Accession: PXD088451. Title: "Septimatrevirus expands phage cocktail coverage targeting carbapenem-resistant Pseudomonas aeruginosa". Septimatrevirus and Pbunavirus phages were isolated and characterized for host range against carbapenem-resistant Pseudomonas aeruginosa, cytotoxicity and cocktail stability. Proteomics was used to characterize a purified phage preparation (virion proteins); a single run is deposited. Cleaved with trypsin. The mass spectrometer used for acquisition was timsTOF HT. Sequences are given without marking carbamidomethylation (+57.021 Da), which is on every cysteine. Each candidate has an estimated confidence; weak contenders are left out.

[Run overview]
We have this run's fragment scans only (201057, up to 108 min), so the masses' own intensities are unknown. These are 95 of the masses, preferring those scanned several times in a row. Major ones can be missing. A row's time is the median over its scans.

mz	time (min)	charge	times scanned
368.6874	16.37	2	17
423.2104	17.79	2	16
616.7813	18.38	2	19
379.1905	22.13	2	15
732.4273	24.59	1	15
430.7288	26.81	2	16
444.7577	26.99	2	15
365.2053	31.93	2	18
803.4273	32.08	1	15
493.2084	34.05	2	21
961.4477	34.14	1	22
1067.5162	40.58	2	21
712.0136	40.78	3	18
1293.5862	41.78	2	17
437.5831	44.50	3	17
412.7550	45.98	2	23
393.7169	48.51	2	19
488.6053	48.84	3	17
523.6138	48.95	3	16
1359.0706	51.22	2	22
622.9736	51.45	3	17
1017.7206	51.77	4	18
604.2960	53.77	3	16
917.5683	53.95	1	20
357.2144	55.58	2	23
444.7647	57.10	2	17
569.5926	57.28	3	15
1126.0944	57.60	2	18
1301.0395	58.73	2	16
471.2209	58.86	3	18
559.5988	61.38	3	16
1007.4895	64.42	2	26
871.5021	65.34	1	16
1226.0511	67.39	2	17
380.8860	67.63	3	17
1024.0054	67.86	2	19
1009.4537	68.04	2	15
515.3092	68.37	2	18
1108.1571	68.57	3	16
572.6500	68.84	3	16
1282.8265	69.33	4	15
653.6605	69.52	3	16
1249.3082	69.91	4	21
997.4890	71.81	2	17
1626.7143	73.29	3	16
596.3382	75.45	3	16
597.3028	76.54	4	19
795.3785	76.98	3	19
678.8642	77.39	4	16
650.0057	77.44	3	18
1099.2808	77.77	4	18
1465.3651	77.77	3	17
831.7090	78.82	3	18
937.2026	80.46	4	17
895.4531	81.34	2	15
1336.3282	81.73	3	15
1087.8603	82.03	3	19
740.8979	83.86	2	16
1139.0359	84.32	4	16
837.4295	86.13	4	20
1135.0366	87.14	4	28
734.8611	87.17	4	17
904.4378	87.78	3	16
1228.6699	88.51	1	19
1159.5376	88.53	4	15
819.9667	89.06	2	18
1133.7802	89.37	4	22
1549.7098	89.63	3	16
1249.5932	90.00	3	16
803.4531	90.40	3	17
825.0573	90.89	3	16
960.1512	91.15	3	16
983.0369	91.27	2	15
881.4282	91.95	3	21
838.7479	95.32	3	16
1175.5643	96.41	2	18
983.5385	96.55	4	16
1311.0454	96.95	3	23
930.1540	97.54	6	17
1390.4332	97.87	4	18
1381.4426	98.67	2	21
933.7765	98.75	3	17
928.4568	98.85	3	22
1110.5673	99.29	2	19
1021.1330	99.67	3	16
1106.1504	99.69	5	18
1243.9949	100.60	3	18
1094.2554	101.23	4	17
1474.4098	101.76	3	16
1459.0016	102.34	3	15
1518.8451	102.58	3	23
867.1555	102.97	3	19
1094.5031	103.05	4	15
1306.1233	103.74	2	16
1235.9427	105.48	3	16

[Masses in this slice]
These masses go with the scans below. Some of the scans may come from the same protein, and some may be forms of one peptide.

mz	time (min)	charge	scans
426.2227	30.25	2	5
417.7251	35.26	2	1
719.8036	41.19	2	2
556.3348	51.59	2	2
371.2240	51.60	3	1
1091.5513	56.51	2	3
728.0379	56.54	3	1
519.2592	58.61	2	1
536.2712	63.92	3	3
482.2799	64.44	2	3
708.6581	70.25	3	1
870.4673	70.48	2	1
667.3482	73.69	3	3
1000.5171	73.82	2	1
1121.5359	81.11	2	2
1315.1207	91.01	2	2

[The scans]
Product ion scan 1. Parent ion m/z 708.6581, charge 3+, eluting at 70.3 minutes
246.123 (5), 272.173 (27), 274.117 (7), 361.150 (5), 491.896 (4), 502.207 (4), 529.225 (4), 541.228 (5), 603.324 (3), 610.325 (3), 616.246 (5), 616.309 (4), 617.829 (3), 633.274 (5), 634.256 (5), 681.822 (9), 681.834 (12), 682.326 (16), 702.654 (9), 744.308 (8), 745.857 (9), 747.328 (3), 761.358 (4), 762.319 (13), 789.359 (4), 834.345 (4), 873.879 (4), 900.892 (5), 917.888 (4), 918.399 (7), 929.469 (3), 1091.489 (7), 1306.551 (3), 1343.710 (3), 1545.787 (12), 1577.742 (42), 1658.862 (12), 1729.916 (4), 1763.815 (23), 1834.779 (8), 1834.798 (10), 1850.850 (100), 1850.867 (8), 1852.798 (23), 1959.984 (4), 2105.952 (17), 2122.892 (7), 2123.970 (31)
Peptide: SWSWSQPAFEYRPDDPR, 0.90
Fragment ions:
246.123 5 a2+
272.173 27 y2+
274.117 7 b2+
361.150 5 b3+
491.896 4 unknown
502.207 4 unknown
529.225 4 b4-H2O+
541.228 5 unknown
603.324 3 unknown
610.325 3 unknown
616.246 5 b5-H2O+
616.309 4 unknown
617.829 3 unknown
633.274 5 unknown
634.256 5 b5+
681.822 9 y11++
681.834 12 unknown
682.326 16 unknown
702.654 9 parent-H2O+++
744.308 8 b6-H2O+
745.857 9 y12++
747.328 3 unknown
761.358 4 unknown
762.319 13 b6+
789.359 4 y13++
834.345 4 unknown
873.879 4 unknown
900.892 5 unknown
917.888 4 b15-H2O++
918.399 7 b15-NH3++
929.469 3 unknown
1091.489 7 unknown
1306.551 3 unknown
1343.710 3 unknown
1545.787 12 unknown
1577.742 42 y13+
1658.862 12 unknown
1729.916 4 unknown
1763.815 23 y14+
1834.779 8 b15-H2O+
1834.798 10 unknown
1850.850 100 y15+
1850.867 8 unknown
1852.798 23 b15+
1959.984 4 unknown
2105.952 17 unknown
2122.892 7 unknown
2123.970 31 parent+

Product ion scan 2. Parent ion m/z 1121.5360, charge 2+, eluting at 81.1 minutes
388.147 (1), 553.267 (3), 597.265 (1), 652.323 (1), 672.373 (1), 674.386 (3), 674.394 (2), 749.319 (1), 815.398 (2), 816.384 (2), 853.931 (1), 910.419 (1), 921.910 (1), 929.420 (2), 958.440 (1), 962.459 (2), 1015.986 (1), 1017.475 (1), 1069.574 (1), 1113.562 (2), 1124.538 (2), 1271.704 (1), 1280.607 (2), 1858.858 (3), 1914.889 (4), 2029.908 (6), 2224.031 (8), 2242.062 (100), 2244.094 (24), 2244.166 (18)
Peptide: VIDGPFADFN(deam)GVVEEVNYEK, 0.85; or none of these, 0.15
Fragment ions:
388.147 1 unknown
553.267 3 y4+
597.265 1 unknown
652.323 1 y5+
672.373 1 unknown
674.386 3 unknown
674.394 2 unknown
749.319 1 unknown
815.398 2 b8+
816.384 2 unknown
853.931 1 unknown
910.419 1 y7+
921.910 1 unknown
929.420 2 y16++
958.440 1 unknown
962.459 2 b9+
1015.986 1 unknown
1017.475 1 unknown
1069.574 1 unknown
1113.562 2 unknown
1124.538 2 unknown
1271.704 1 unknown
1280.607 2 y11+
1858.858 3 unknown
1914.889 4 y17+
2029.908 6 y18+
2224.031 8 unknown
2242.062 100 parent+
2244.094 24 unknown
2244.166 18 unknown

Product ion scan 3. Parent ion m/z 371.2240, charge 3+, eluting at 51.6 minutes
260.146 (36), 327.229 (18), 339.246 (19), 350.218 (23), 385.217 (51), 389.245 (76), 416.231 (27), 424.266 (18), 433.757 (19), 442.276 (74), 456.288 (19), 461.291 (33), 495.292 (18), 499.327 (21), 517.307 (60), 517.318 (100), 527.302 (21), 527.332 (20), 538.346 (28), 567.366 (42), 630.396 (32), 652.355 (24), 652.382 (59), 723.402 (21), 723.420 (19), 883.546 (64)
Peptide: DIRPLGAITR, 0.99
Fragment ions:
260.146 36 unknown
327.229 18 unknown
339.246 19 unknown
350.218 23 unknown
385.217 51 b3+
389.245 76 y3+
416.231 27 unknown
424.266 18 internal-RPLG
433.757 19 y8-NH3++
442.276 74 y8++
456.288 19 unknown
461.291 33 unknown
495.292 18 unknown
499.327 21 unknown
517.307 60 y5+
517.318 100 unknown
527.302 21 unknown
527.332 20 unknown
538.346 28 unknown
567.366 42 unknown
630.396 32 y6+
652.355 24 unknown
652.382 59 b6+
723.402 21 unknown
723.420 19 b7+
883.546 64 y8+

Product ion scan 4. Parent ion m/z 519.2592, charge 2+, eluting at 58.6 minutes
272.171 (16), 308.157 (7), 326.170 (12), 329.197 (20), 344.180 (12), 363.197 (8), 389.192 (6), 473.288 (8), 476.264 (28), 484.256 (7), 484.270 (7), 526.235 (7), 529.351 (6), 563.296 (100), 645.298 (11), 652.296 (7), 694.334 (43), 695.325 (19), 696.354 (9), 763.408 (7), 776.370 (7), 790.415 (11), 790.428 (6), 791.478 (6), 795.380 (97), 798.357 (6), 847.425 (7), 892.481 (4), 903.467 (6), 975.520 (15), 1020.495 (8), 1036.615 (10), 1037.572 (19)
Peptide: ELTMSFPGR, 0.99
Fragment ions:
272.171 16 unknown
308.157 7 unknown
326.170 12 b3-H2O+
329.197 20 y3+
344.180 12 b3+
363.197 8 unknown
389.192 6 y7-H2O++
473.288 8 unknown
476.264 28 y4+
484.256 7 unknown
484.270 7 unknown
526.235 7 unknown
529.351 6 unknown
563.296 100 y5+
645.298 11 unknown
652.296 7 unknown
694.334 43 y6+
695.325 19 unknown
696.354 9 unknown
763.408 7 unknown
776.370 7 unknown
790.415 11 unknown
790.428 6 unknown
791.478 6 unknown
795.380 97 y7+
798.357 6 unknown
847.425 7 unknown
892.481 4 unknown
903.467 6 unknown
975.520 15 unknown
1020.495 8 unknown
1036.615 10 unknown
1037.572 19 unknown

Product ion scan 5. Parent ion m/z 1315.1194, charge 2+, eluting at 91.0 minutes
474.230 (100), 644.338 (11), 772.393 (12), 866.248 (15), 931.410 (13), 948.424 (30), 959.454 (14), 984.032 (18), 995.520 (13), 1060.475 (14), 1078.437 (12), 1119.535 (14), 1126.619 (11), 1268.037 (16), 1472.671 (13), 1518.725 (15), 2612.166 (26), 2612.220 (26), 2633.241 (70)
Peptide: SFNGENWLYFNVVTGEQGLPSDR, 0.60; or none of these, 0.40
Fragment ions:
474.230 100 y4+
644.338 11 y6+
772.393 12 y7+
866.248 15 unknown
931.410 13 b8-NH3+
948.424 30 b8+
959.454 14 unknown
984.032 18 unknown
995.520 13 unknown
1060.475 14 unknown
1078.437 12 unknown
1119.535 14 unknown
1126.619 11 unknown
1268.037 16 unknown
1472.671 13 unknown
1518.725 15 y14+
2612.166 26 unknown
2612.220 26 unknown
2633.241 70 unknown

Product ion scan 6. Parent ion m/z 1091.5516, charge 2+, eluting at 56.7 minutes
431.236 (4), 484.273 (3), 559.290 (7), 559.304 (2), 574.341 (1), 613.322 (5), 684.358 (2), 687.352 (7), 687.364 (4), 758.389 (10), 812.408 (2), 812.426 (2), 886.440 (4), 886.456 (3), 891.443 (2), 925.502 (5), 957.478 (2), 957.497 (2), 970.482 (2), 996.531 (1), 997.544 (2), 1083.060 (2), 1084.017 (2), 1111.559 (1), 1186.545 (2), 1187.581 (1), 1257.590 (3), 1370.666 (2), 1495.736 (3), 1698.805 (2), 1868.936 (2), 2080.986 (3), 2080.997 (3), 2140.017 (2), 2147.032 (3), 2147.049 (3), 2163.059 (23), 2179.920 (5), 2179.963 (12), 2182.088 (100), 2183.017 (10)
Peptide: EIAAVEAQLADNAQAGAQQQR, 0.99
Fragment ions:
431.236 4 y3+
484.273 3 b5+
559.290 7 y4+
559.304 2 unknown
574.341 1 unknown
613.322 5 b6+
684.358 2 b7+
687.352 7 y6+
687.364 4 unknown
758.389 10 y7+
812.408 2 b8+
812.426 2 unknown
886.440 4 unknown
886.456 3 y8+
891.443 2 unknown
925.502 5 b9+
957.478 2 y9+
957.497 2 unknown
970.482 2 y19++
996.531 1 b10+
997.544 2 unknown
1083.060 2 unknown
1084.017 2 unknown
1111.559 1 b11+
1186.545 2 y11+
1187.581 1 unknown
1257.590 3 y12+
1370.666 2 y13+
1495.736 3 b15+
1698.805 2 y16+
1868.936 2 y18+
2080.986 3 unknown
2080.997 3 unknown
2140.017 2 unknown
2147.032 3 unknown
2147.049 3 unknown
2163.059 23 unknown
2179.920 5 unknown
2179.963 12 unknown
2182.088 100 parent+
2183.017 10 unknown

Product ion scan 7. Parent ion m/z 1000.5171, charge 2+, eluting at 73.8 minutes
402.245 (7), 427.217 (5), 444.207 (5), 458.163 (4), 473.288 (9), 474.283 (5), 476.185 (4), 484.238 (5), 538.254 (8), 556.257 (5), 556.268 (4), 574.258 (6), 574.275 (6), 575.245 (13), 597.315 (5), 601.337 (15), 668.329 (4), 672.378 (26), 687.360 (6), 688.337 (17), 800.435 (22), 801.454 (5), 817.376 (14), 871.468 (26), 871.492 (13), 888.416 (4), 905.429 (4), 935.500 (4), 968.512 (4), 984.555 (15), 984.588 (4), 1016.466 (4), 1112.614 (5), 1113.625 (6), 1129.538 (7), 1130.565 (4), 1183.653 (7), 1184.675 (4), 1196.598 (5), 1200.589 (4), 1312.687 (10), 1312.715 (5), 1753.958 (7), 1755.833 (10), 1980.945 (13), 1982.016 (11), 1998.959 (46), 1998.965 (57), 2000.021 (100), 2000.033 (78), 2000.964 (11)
Peptide: MDTQVLEAQLAQAQAQVR, 0.99
Fragment ions:
402.245 7 y3+
427.217 5 unknown
444.207 5 internal-DTQV
458.163 4 b4-H2O+
473.288 9 y4+
474.283 5 unknown
476.185 4 b4+
484.238 5 unknown
538.254 8 unknown
556.257 5 unknown
556.268 4 unknown
574.258 6 unknown
574.275 6 unknown
575.245 13 b5+
597.315 5 unknown
601.337 15 y5+
668.329 4 unknown
672.378 26 y6+
687.360 6 unknown
688.337 17 b6+
800.435 22 y7+
801.454 5 unknown
817.376 14 b7+
871.468 26 y8+
871.492 13 unknown
888.416 4 b8+
905.429 4 unknown
935.500 4 unknown
968.512 4 unknown
984.555 15 y9+
984.588 4 unknown
1016.466 4 b9+
1112.614 5 y10+
1113.625 6 y10+ M+1
1129.538 7 b10+
1130.565 4 unknown
1183.653 7 y11+
1184.675 4 unknown
1196.598 5 unknown
1200.589 4 b11+
1312.687 10 y12+
1312.715 5 unknown
1753.958 7 y16+
1755.833 10 unknown
1980.945 13 unknown
1982.016 11 unknown
1998.959 46 unknown
1998.965 57 unknown
2000.021 100 parent+
2000.033 78 unknown
2000.964 11 unknown

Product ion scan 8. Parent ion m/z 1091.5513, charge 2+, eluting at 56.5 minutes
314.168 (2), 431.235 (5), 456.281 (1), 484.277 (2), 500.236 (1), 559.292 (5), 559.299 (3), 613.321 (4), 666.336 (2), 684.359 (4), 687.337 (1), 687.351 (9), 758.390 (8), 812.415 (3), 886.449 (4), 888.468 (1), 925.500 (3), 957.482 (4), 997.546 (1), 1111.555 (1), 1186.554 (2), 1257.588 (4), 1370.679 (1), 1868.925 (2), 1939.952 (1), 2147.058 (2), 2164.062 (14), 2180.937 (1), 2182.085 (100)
The same precursor as scan 6 and at about the same time. Shared peaks include that scan's y6+, y7+, y8+, y9+, y11+, y12+, y13+ and y18+.
Peptide: EIAAVEAQLADNAQAGAQQQR, 0.99
Fragment ions:
314.168 2 b3+
431.235 5 y3+
456.281 1 a5+
484.277 2 b5+
500.236 1 unknown
559.292 5 y4+
559.299 3 unknown
613.321 4 b6+
666.336 2 b7-H2O+
684.359 4 b7+
687.337 1 unknown
687.351 9 y6+
758.390 8 y7+
812.415 3 b8+
886.449 4 y8+
888.468 1 unknown
925.500 3 b9+
957.482 4 y9+
997.546 1 unknown
1111.555 1 b11+
1186.554 2 y11+
1257.588 4 y12+
1370.679 1 y13+
1868.925 2 y18+
1939.952 1 y19+
2147.058 2 unknown
2164.062 14 unknown
2180.937 1 unknown
2182.085 100 parent+

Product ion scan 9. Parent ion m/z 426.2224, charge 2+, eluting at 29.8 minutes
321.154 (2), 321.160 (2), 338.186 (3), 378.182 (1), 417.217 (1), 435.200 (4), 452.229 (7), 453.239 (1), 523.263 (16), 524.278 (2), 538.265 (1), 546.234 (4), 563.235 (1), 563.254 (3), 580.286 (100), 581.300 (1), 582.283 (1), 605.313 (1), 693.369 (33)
Peptide: GTLGANYR, 0.99
Fragment ions:
321.154 2 y2-NH3+
321.160 2 unknown
338.186 3 y2+
378.182 1 unknown
417.217 1 parent-H2O++
435.200 4 y3-NH3+
452.229 7 y3+
453.239 1 unknown
523.263 16 y4+
524.278 2 unknown
538.265 1 unknown
546.234 4 unknown
563.235 1 unknown
563.254 3 y5-NH3+
580.286 100 y5+
581.300 1 unknown
582.283 1 unknown
605.313 1 unknown
693.369 33 y6+

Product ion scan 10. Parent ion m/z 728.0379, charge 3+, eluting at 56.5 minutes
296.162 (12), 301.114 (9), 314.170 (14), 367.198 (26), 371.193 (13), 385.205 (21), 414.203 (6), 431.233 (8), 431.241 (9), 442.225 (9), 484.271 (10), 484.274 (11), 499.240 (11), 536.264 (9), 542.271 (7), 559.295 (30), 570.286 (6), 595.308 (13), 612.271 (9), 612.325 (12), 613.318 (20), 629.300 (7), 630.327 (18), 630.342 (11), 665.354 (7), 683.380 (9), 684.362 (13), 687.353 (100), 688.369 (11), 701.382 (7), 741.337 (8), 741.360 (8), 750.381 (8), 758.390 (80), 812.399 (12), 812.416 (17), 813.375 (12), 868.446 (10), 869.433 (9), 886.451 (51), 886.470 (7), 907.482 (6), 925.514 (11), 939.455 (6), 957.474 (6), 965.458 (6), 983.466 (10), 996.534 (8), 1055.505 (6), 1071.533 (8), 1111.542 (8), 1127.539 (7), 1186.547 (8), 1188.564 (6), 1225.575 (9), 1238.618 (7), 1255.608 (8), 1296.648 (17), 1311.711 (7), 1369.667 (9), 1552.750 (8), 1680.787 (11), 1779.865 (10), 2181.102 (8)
The same neutral mass as scan 6, in a different charge state and at about the same time. Recurring here: that scan's b11+, y3+, y4+, y6+, y7+, y8+, y9+ and y11+.
Peptide: EIAAVEAQLADNAQAGAQQQR, 0.99
Fragment ions:
296.162 12 b3-H2O+
301.114 9 internal-ADN
314.170 14 b3+
367.198 26 b4-H2O+
371.193 13 internal-AAVE
385.205 21 b4+
414.203 6 y3-NH3+
431.233 8 y3+
431.241 9 unknown
442.225 9 unknown
484.271 10 unknown
484.274 11 b5+
499.240 11 unknown
536.264 9 y10++
542.271 7 y4-NH3+
559.295 30 y4+
570.286 6 unknown
595.308 13 b6-H2O+
612.271 9 unknown
612.325 12 unknown
613.318 20 b6+
629.300 7 y12++
630.327 18 y5+
630.342 11 unknown
665.354 7 unknown
683.380 9 unknown
684.362 13 b7+
687.353 100 y6+
688.369 11 unknown
701.382 7 unknown
741.337 8 unknown
741.360 8 y7-NH3+
750.381 8 unknown
758.390 80 y7+
812.399 12 unknown
812.416 17 b8+
813.375 12 unknown
868.446 10 unknown
869.433 9 y8-NH3+
886.451 51 y8+
886.470 7 unknown
907.482 6 b9-H2O+
925.514 11 b9+
939.455 6 unknown
957.474 6 y9+
965.458 6 unknown
983.466 10 unknown
996.534 8 b10+
1055.505 6 unknown
1071.533 8 y10+
1111.542 8 b11+
1127.539 7 unknown
1186.547 8 y11+
1188.564 6 unknown
1225.575 9 unknown
1238.618 7 unknown
1255.608 8 unknown
1296.648 17 b13+
1311.711 7 unknown
1369.667 9 unknown
1552.750 8 b16+
1680.787 11 y16-H2O+
1779.865 10 y17-H2O+
2181.102 8 unknown

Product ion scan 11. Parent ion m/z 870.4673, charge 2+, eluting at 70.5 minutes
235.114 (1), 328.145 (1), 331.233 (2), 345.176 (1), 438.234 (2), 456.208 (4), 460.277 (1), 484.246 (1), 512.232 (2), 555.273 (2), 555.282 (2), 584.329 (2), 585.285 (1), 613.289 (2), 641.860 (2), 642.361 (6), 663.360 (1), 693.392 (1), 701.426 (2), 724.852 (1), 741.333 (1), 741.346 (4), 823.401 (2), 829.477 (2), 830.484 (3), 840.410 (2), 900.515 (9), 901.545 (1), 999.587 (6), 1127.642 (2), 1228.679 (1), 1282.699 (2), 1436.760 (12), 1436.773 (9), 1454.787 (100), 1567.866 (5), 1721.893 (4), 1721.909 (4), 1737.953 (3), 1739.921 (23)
Peptide: DGLPETQVAQQLELAK, 0.99
Fragment ions:
235.114 1 unknown
328.145 1 unknown
331.233 2 y3+
345.176 1 unknown
438.234 2 unknown
456.208 4 internal-PETQ
460.277 1 y4+
484.246 1 unknown
512.232 2 b5+
555.273 2 internal-PETQV
555.282 2 unknown
584.329 2 unknown
585.285 1 a6+
613.289 2 b6+
641.860 2 unknown
642.361 6 unknown
663.360 1 unknown
693.392 1 unknown
701.426 2 y6+
724.852 1 unknown
741.333 1 unknown
741.346 4 b7+
823.401 2 unknown
829.477 2 y7+
830.484 3 unknown
840.410 2 b8+
900.515 9 y8+
901.545 1 unknown
999.587 6 y9+
1127.642 2 y10+
1228.679 1 y11+
1282.699 2 unknown
1436.760 12 unknown
1436.773 9 y13-H2O+
1454.787 100 y13+
1567.866 5 y14+
1721.893 4 unknown
1721.909 4 unknown
1737.953 3 unknown
1739.921 23 parent+

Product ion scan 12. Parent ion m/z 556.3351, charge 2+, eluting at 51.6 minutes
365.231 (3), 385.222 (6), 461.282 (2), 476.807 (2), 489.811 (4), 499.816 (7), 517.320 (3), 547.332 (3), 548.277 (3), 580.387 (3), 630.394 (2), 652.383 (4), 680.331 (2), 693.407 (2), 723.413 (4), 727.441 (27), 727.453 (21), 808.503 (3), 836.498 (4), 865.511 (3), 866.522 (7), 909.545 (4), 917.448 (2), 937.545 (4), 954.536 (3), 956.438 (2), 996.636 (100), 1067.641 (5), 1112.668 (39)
Same neutral mass as scan 3, in a different charge state and at about the same time. Shared peaks include scan 3's b3+, b6+, b7+ and y6+.
Peptide: DIRPLGAITR, 0.99
Fragment ions:
365.231 3 unknown
385.222 6 b3+
461.282 2 unknown
476.807 2 unknown
489.811 4 y9-H2O++
499.816 7 unknown
517.320 3 unknown
547.332 3 parent-H2O++
548.277 3 unknown
580.387 3 unknown
630.394 2 y6+
652.383 4 b6+
680.331 2 unknown
693.407 2 unknown
723.413 4 b7+
727.441 27 y7+
727.453 21 unknown
808.503 3 a8+
836.498 4 b8+
865.511 3 unknown
866.522 7 y8-NH3+
909.545 4 unknown
917.448 2 unknown
937.545 4 b9+
954.536 3 unknown
956.438 2 unknown
996.636 100 y9+
1067.641 5 unknown
1112.668 39 unknown

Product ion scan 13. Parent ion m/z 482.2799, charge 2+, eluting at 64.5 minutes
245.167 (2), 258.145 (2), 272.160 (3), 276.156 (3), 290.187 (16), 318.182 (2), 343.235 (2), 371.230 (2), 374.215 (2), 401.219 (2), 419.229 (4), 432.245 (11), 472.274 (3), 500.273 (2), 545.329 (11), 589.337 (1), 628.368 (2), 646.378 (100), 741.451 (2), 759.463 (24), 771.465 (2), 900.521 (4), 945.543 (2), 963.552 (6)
Peptide: (ac)-FKTIGLDK, 0.30; or none of these, 0.70
Fragment ions:
245.167 2 unknown
258.145 2 b4-NH3++
272.160 3 internal-TIG
276.156 3 unknown
290.187 16 a2+
318.182 2 b2+
343.235 2 internal-KTI
371.230 2 unknown
374.215 2 unknown
401.219 2 b3-H2O+
419.229 4 b3+
432.245 11 y4+
472.274 3 unknown
500.273 2 unknown
545.329 11 y5+
589.337 1 b5+
628.368 2 y6-H2O+
646.378 100 y6+
741.451 2 unknown
759.463 24 unknown
771.465 2 unknown
900.521 4 unknown
945.543 2 unknown
963.552 6 parent+

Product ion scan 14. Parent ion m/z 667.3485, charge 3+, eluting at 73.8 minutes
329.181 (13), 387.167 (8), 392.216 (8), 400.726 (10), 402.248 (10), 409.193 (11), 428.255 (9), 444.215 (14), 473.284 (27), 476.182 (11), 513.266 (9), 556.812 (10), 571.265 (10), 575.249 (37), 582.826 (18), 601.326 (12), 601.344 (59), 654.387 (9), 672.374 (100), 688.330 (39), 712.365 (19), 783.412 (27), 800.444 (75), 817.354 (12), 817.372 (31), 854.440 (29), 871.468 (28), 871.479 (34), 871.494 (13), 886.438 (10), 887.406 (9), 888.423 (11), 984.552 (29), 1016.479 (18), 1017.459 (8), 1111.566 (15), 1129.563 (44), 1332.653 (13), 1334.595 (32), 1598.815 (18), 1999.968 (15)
Same neutral mass as scan 7, in a different charge state and at about the same time. Recurring here: that scan's b9+, y3+, y4+, y5+, y6+, y7+, y8+ and y9+.
Peptide: MDTQVLEAQLAQAQAQVR, 0.99
Fragment ions:
329.181 13 internal-TQV
387.167 8 unknown
392.216 8 y7-NH3++
400.726 10 y7++
402.248 10 y3+
409.193 11 unknown
428.255 9 unknown
444.215 14 unknown
473.284 27 y4+
476.182 11 b4+
513.266 9 unknown
556.812 10 y10++
571.265 10 unknown
575.249 37 b5+
582.826 18 unknown
601.326 12 unknown
601.344 59 y5+
654.387 9 unknown
672.374 100 y6+
688.330 39 b6+
712.365 19 unknown
783.412 27 y7-NH3+
800.444 75 y7+
817.354 12 unknown
817.372 31 b7+
854.440 29 y8-NH3+
871.468 28 unknown
871.479 34 y8+
871.494 13 unknown
886.438 10 unknown
887.406 9 unknown
888.423 11 b8+
984.552 29 y9+
1016.479 18 b9+
1017.459 8 unknown
1111.566 15 b10-H2O+
1129.563 44 b10+
1332.653 13 unknown
1334.595 32 unknown
1598.815 18 b15+
1999.968 15 unknown

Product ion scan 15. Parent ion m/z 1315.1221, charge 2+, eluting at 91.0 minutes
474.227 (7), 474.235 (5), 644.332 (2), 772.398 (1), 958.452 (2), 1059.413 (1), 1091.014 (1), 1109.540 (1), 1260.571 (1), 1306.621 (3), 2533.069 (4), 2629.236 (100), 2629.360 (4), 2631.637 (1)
Peptide: SFNGENWLYFNVVTGEQGLPSDR, 0.60; or none of these, 0.40
Fragment ions:
474.227 7 y4+
474.235 5 unknown
644.332 2 y6+
772.398 1 y7+
958.452 2 y9+
1059.413 1 unknown
1091.014 1 unknown
1109.540 1 unknown
1260.571 1 unknown
1306.621 3 parent-NH3++
2533.069 4 unknown
2629.236 100 parent+
2629.360 4 unknown
2631.637 1 unknown

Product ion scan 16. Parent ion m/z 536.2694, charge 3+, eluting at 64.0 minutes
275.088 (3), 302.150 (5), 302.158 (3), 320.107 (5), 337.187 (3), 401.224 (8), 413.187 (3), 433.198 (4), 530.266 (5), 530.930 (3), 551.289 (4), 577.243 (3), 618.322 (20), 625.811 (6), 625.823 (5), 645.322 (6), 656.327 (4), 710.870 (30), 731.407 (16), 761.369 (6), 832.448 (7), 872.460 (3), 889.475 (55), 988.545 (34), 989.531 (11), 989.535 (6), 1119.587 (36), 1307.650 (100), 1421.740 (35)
Peptide: unknown

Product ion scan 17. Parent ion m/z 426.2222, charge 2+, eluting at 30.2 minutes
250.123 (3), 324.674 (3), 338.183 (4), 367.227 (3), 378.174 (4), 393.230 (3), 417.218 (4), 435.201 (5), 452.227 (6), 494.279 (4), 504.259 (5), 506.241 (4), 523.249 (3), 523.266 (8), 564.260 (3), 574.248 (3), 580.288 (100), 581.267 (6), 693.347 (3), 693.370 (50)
Same precursor as scan 9 and at about the same time. The peaks in common include scan 9's y2+, y3+, y4+, y5+ and y6+.
Peptide: GTLGANYR, 0.99
Fragment ions:
250.123 3 unknown
324.674 3 unknown
338.183 4 y2+
367.227 3 unknown
378.174 4 unknown
393.230 3 unknown
417.218 4 parent-H2O++
435.201 5 y3-NH3+
452.227 6 y3+
494.279 4 unknown
504.259 5 unknown
506.241 4 y4-NH3+
523.249 3 unknown
523.266 8 y4+
564.260 3 unknown
574.248 3 unknown
580.288 100 y5+
581.267 6 unknown
693.347 3 unknown
693.370 50 y6+

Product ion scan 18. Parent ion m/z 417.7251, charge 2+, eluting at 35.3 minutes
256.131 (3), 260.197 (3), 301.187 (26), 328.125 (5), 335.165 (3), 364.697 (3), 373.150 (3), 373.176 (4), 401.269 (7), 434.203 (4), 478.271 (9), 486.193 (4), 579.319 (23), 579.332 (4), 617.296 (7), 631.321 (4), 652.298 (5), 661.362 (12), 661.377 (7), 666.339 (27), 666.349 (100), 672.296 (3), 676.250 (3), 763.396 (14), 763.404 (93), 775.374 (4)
Peptide: APSTSMLK, 0.99
Fragment ions:
256.131 3 b3+
260.197 3 y2+
301.187 26 unknown
328.125 5 unknown
335.165 3 unknown
364.697 3 unknown
373.150 3 unknown
373.176 4 unknown
401.269 7 unknown
434.203 4 unknown
478.271 9 y4+
486.193 4 unknown
579.319 23 y5+
579.332 4 unknown
617.296 7 internal-PSTSML
631.321 4 unknown
652.298 5 unknown
661.362 12 unknown
661.377 7 unknown
666.339 27 unknown
666.349 100 y6+
672.296 3 unknown
676.250 3 unknown
763.396 14 unknown
763.404 93 y7+
775.374 4 unknown

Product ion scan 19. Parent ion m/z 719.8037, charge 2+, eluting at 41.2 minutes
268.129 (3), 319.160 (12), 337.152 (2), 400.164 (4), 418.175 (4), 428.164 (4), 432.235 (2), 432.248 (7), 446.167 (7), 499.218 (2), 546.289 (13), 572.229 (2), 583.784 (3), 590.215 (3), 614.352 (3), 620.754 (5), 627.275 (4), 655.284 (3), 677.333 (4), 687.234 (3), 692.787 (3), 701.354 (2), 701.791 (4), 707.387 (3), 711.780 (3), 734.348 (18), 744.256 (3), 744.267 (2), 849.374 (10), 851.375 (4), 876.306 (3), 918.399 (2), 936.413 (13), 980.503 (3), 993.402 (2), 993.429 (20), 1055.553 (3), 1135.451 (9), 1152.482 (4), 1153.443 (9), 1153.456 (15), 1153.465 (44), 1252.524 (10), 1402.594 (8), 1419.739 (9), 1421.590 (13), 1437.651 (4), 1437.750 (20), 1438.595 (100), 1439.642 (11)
Peptide: EGVCGSDGMNIN(deam)GK, 0.95
Fragment ions:
268.129 3 b3-H2O+
319.160 12 y3+
337.152 2 unknown
400.164 4 unknown
418.175 4 a4+
428.164 4 b4-H2O+
432.235 2 unknown
432.248 7 y4+
446.167 7 b4+
499.218 2 unknown
546.289 13 y5+
572.229 2 unknown
583.784 3 unknown
590.215 3 b6+
614.352 3 unknown
620.754 5 unknown
627.275 4 unknown
655.284 3 y13++
677.333 4 y6+
687.234 3 b7-H2O+
692.787 3 unknown
701.354 2 unknown
701.791 4 unknown
707.387 3 unknown
711.780 3 unknown
734.348 18 y7+
744.256 3 unknown
744.267 2 b8-H2O+
849.374 10 y8+
851.375 4 unknown
876.306 3 unknown
918.399 2 y9-H2O+
936.413 13 y9+
980.503 3 unknown
993.402 2 unknown
993.429 20 y10+
1055.553 3 unknown
1135.451 9 y11-H2O+
1152.482 4 unknown
1153.443 9 unknown
1153.456 15 unknown
1153.465 44 y11+
1252.524 10 y12+
1402.594 8 unknown
1419.739 9 unknown
1421.590 13 unknown
1437.651 4 unknown
1437.750 20 unknown
1438.595 100 parent+
1439.642 11 unknown

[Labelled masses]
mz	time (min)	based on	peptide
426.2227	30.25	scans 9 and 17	GTLGANYR
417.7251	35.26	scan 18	APSTSMLK
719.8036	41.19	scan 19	EGVCGSDGMNIN(deam)GK
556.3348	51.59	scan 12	DIRPLGAITR
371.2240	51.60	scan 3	DIRPLGAITR
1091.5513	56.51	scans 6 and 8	EIAAVEAQLADNAQAGAQQQR
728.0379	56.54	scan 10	EIAAVEAQLADNAQAGAQQQR
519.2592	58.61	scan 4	ELTMSFPGR
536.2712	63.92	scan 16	unlabelled
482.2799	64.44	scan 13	(ac)-FKTIGLDK (only a guess)
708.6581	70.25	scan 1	SWSWSQPAFEYRPDDPR
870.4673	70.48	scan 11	DGLPETQVAQQLELAK
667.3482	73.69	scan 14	MDTQVLEAQLAQAQAQVR
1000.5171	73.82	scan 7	MDTQVLEAQLAQAQAQVR
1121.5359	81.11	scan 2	VIDGPFADFN(deam)GVVEEVNYEK
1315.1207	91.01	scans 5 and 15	SFNGENWLYFNVVTGEQGLPSDR (uncertain)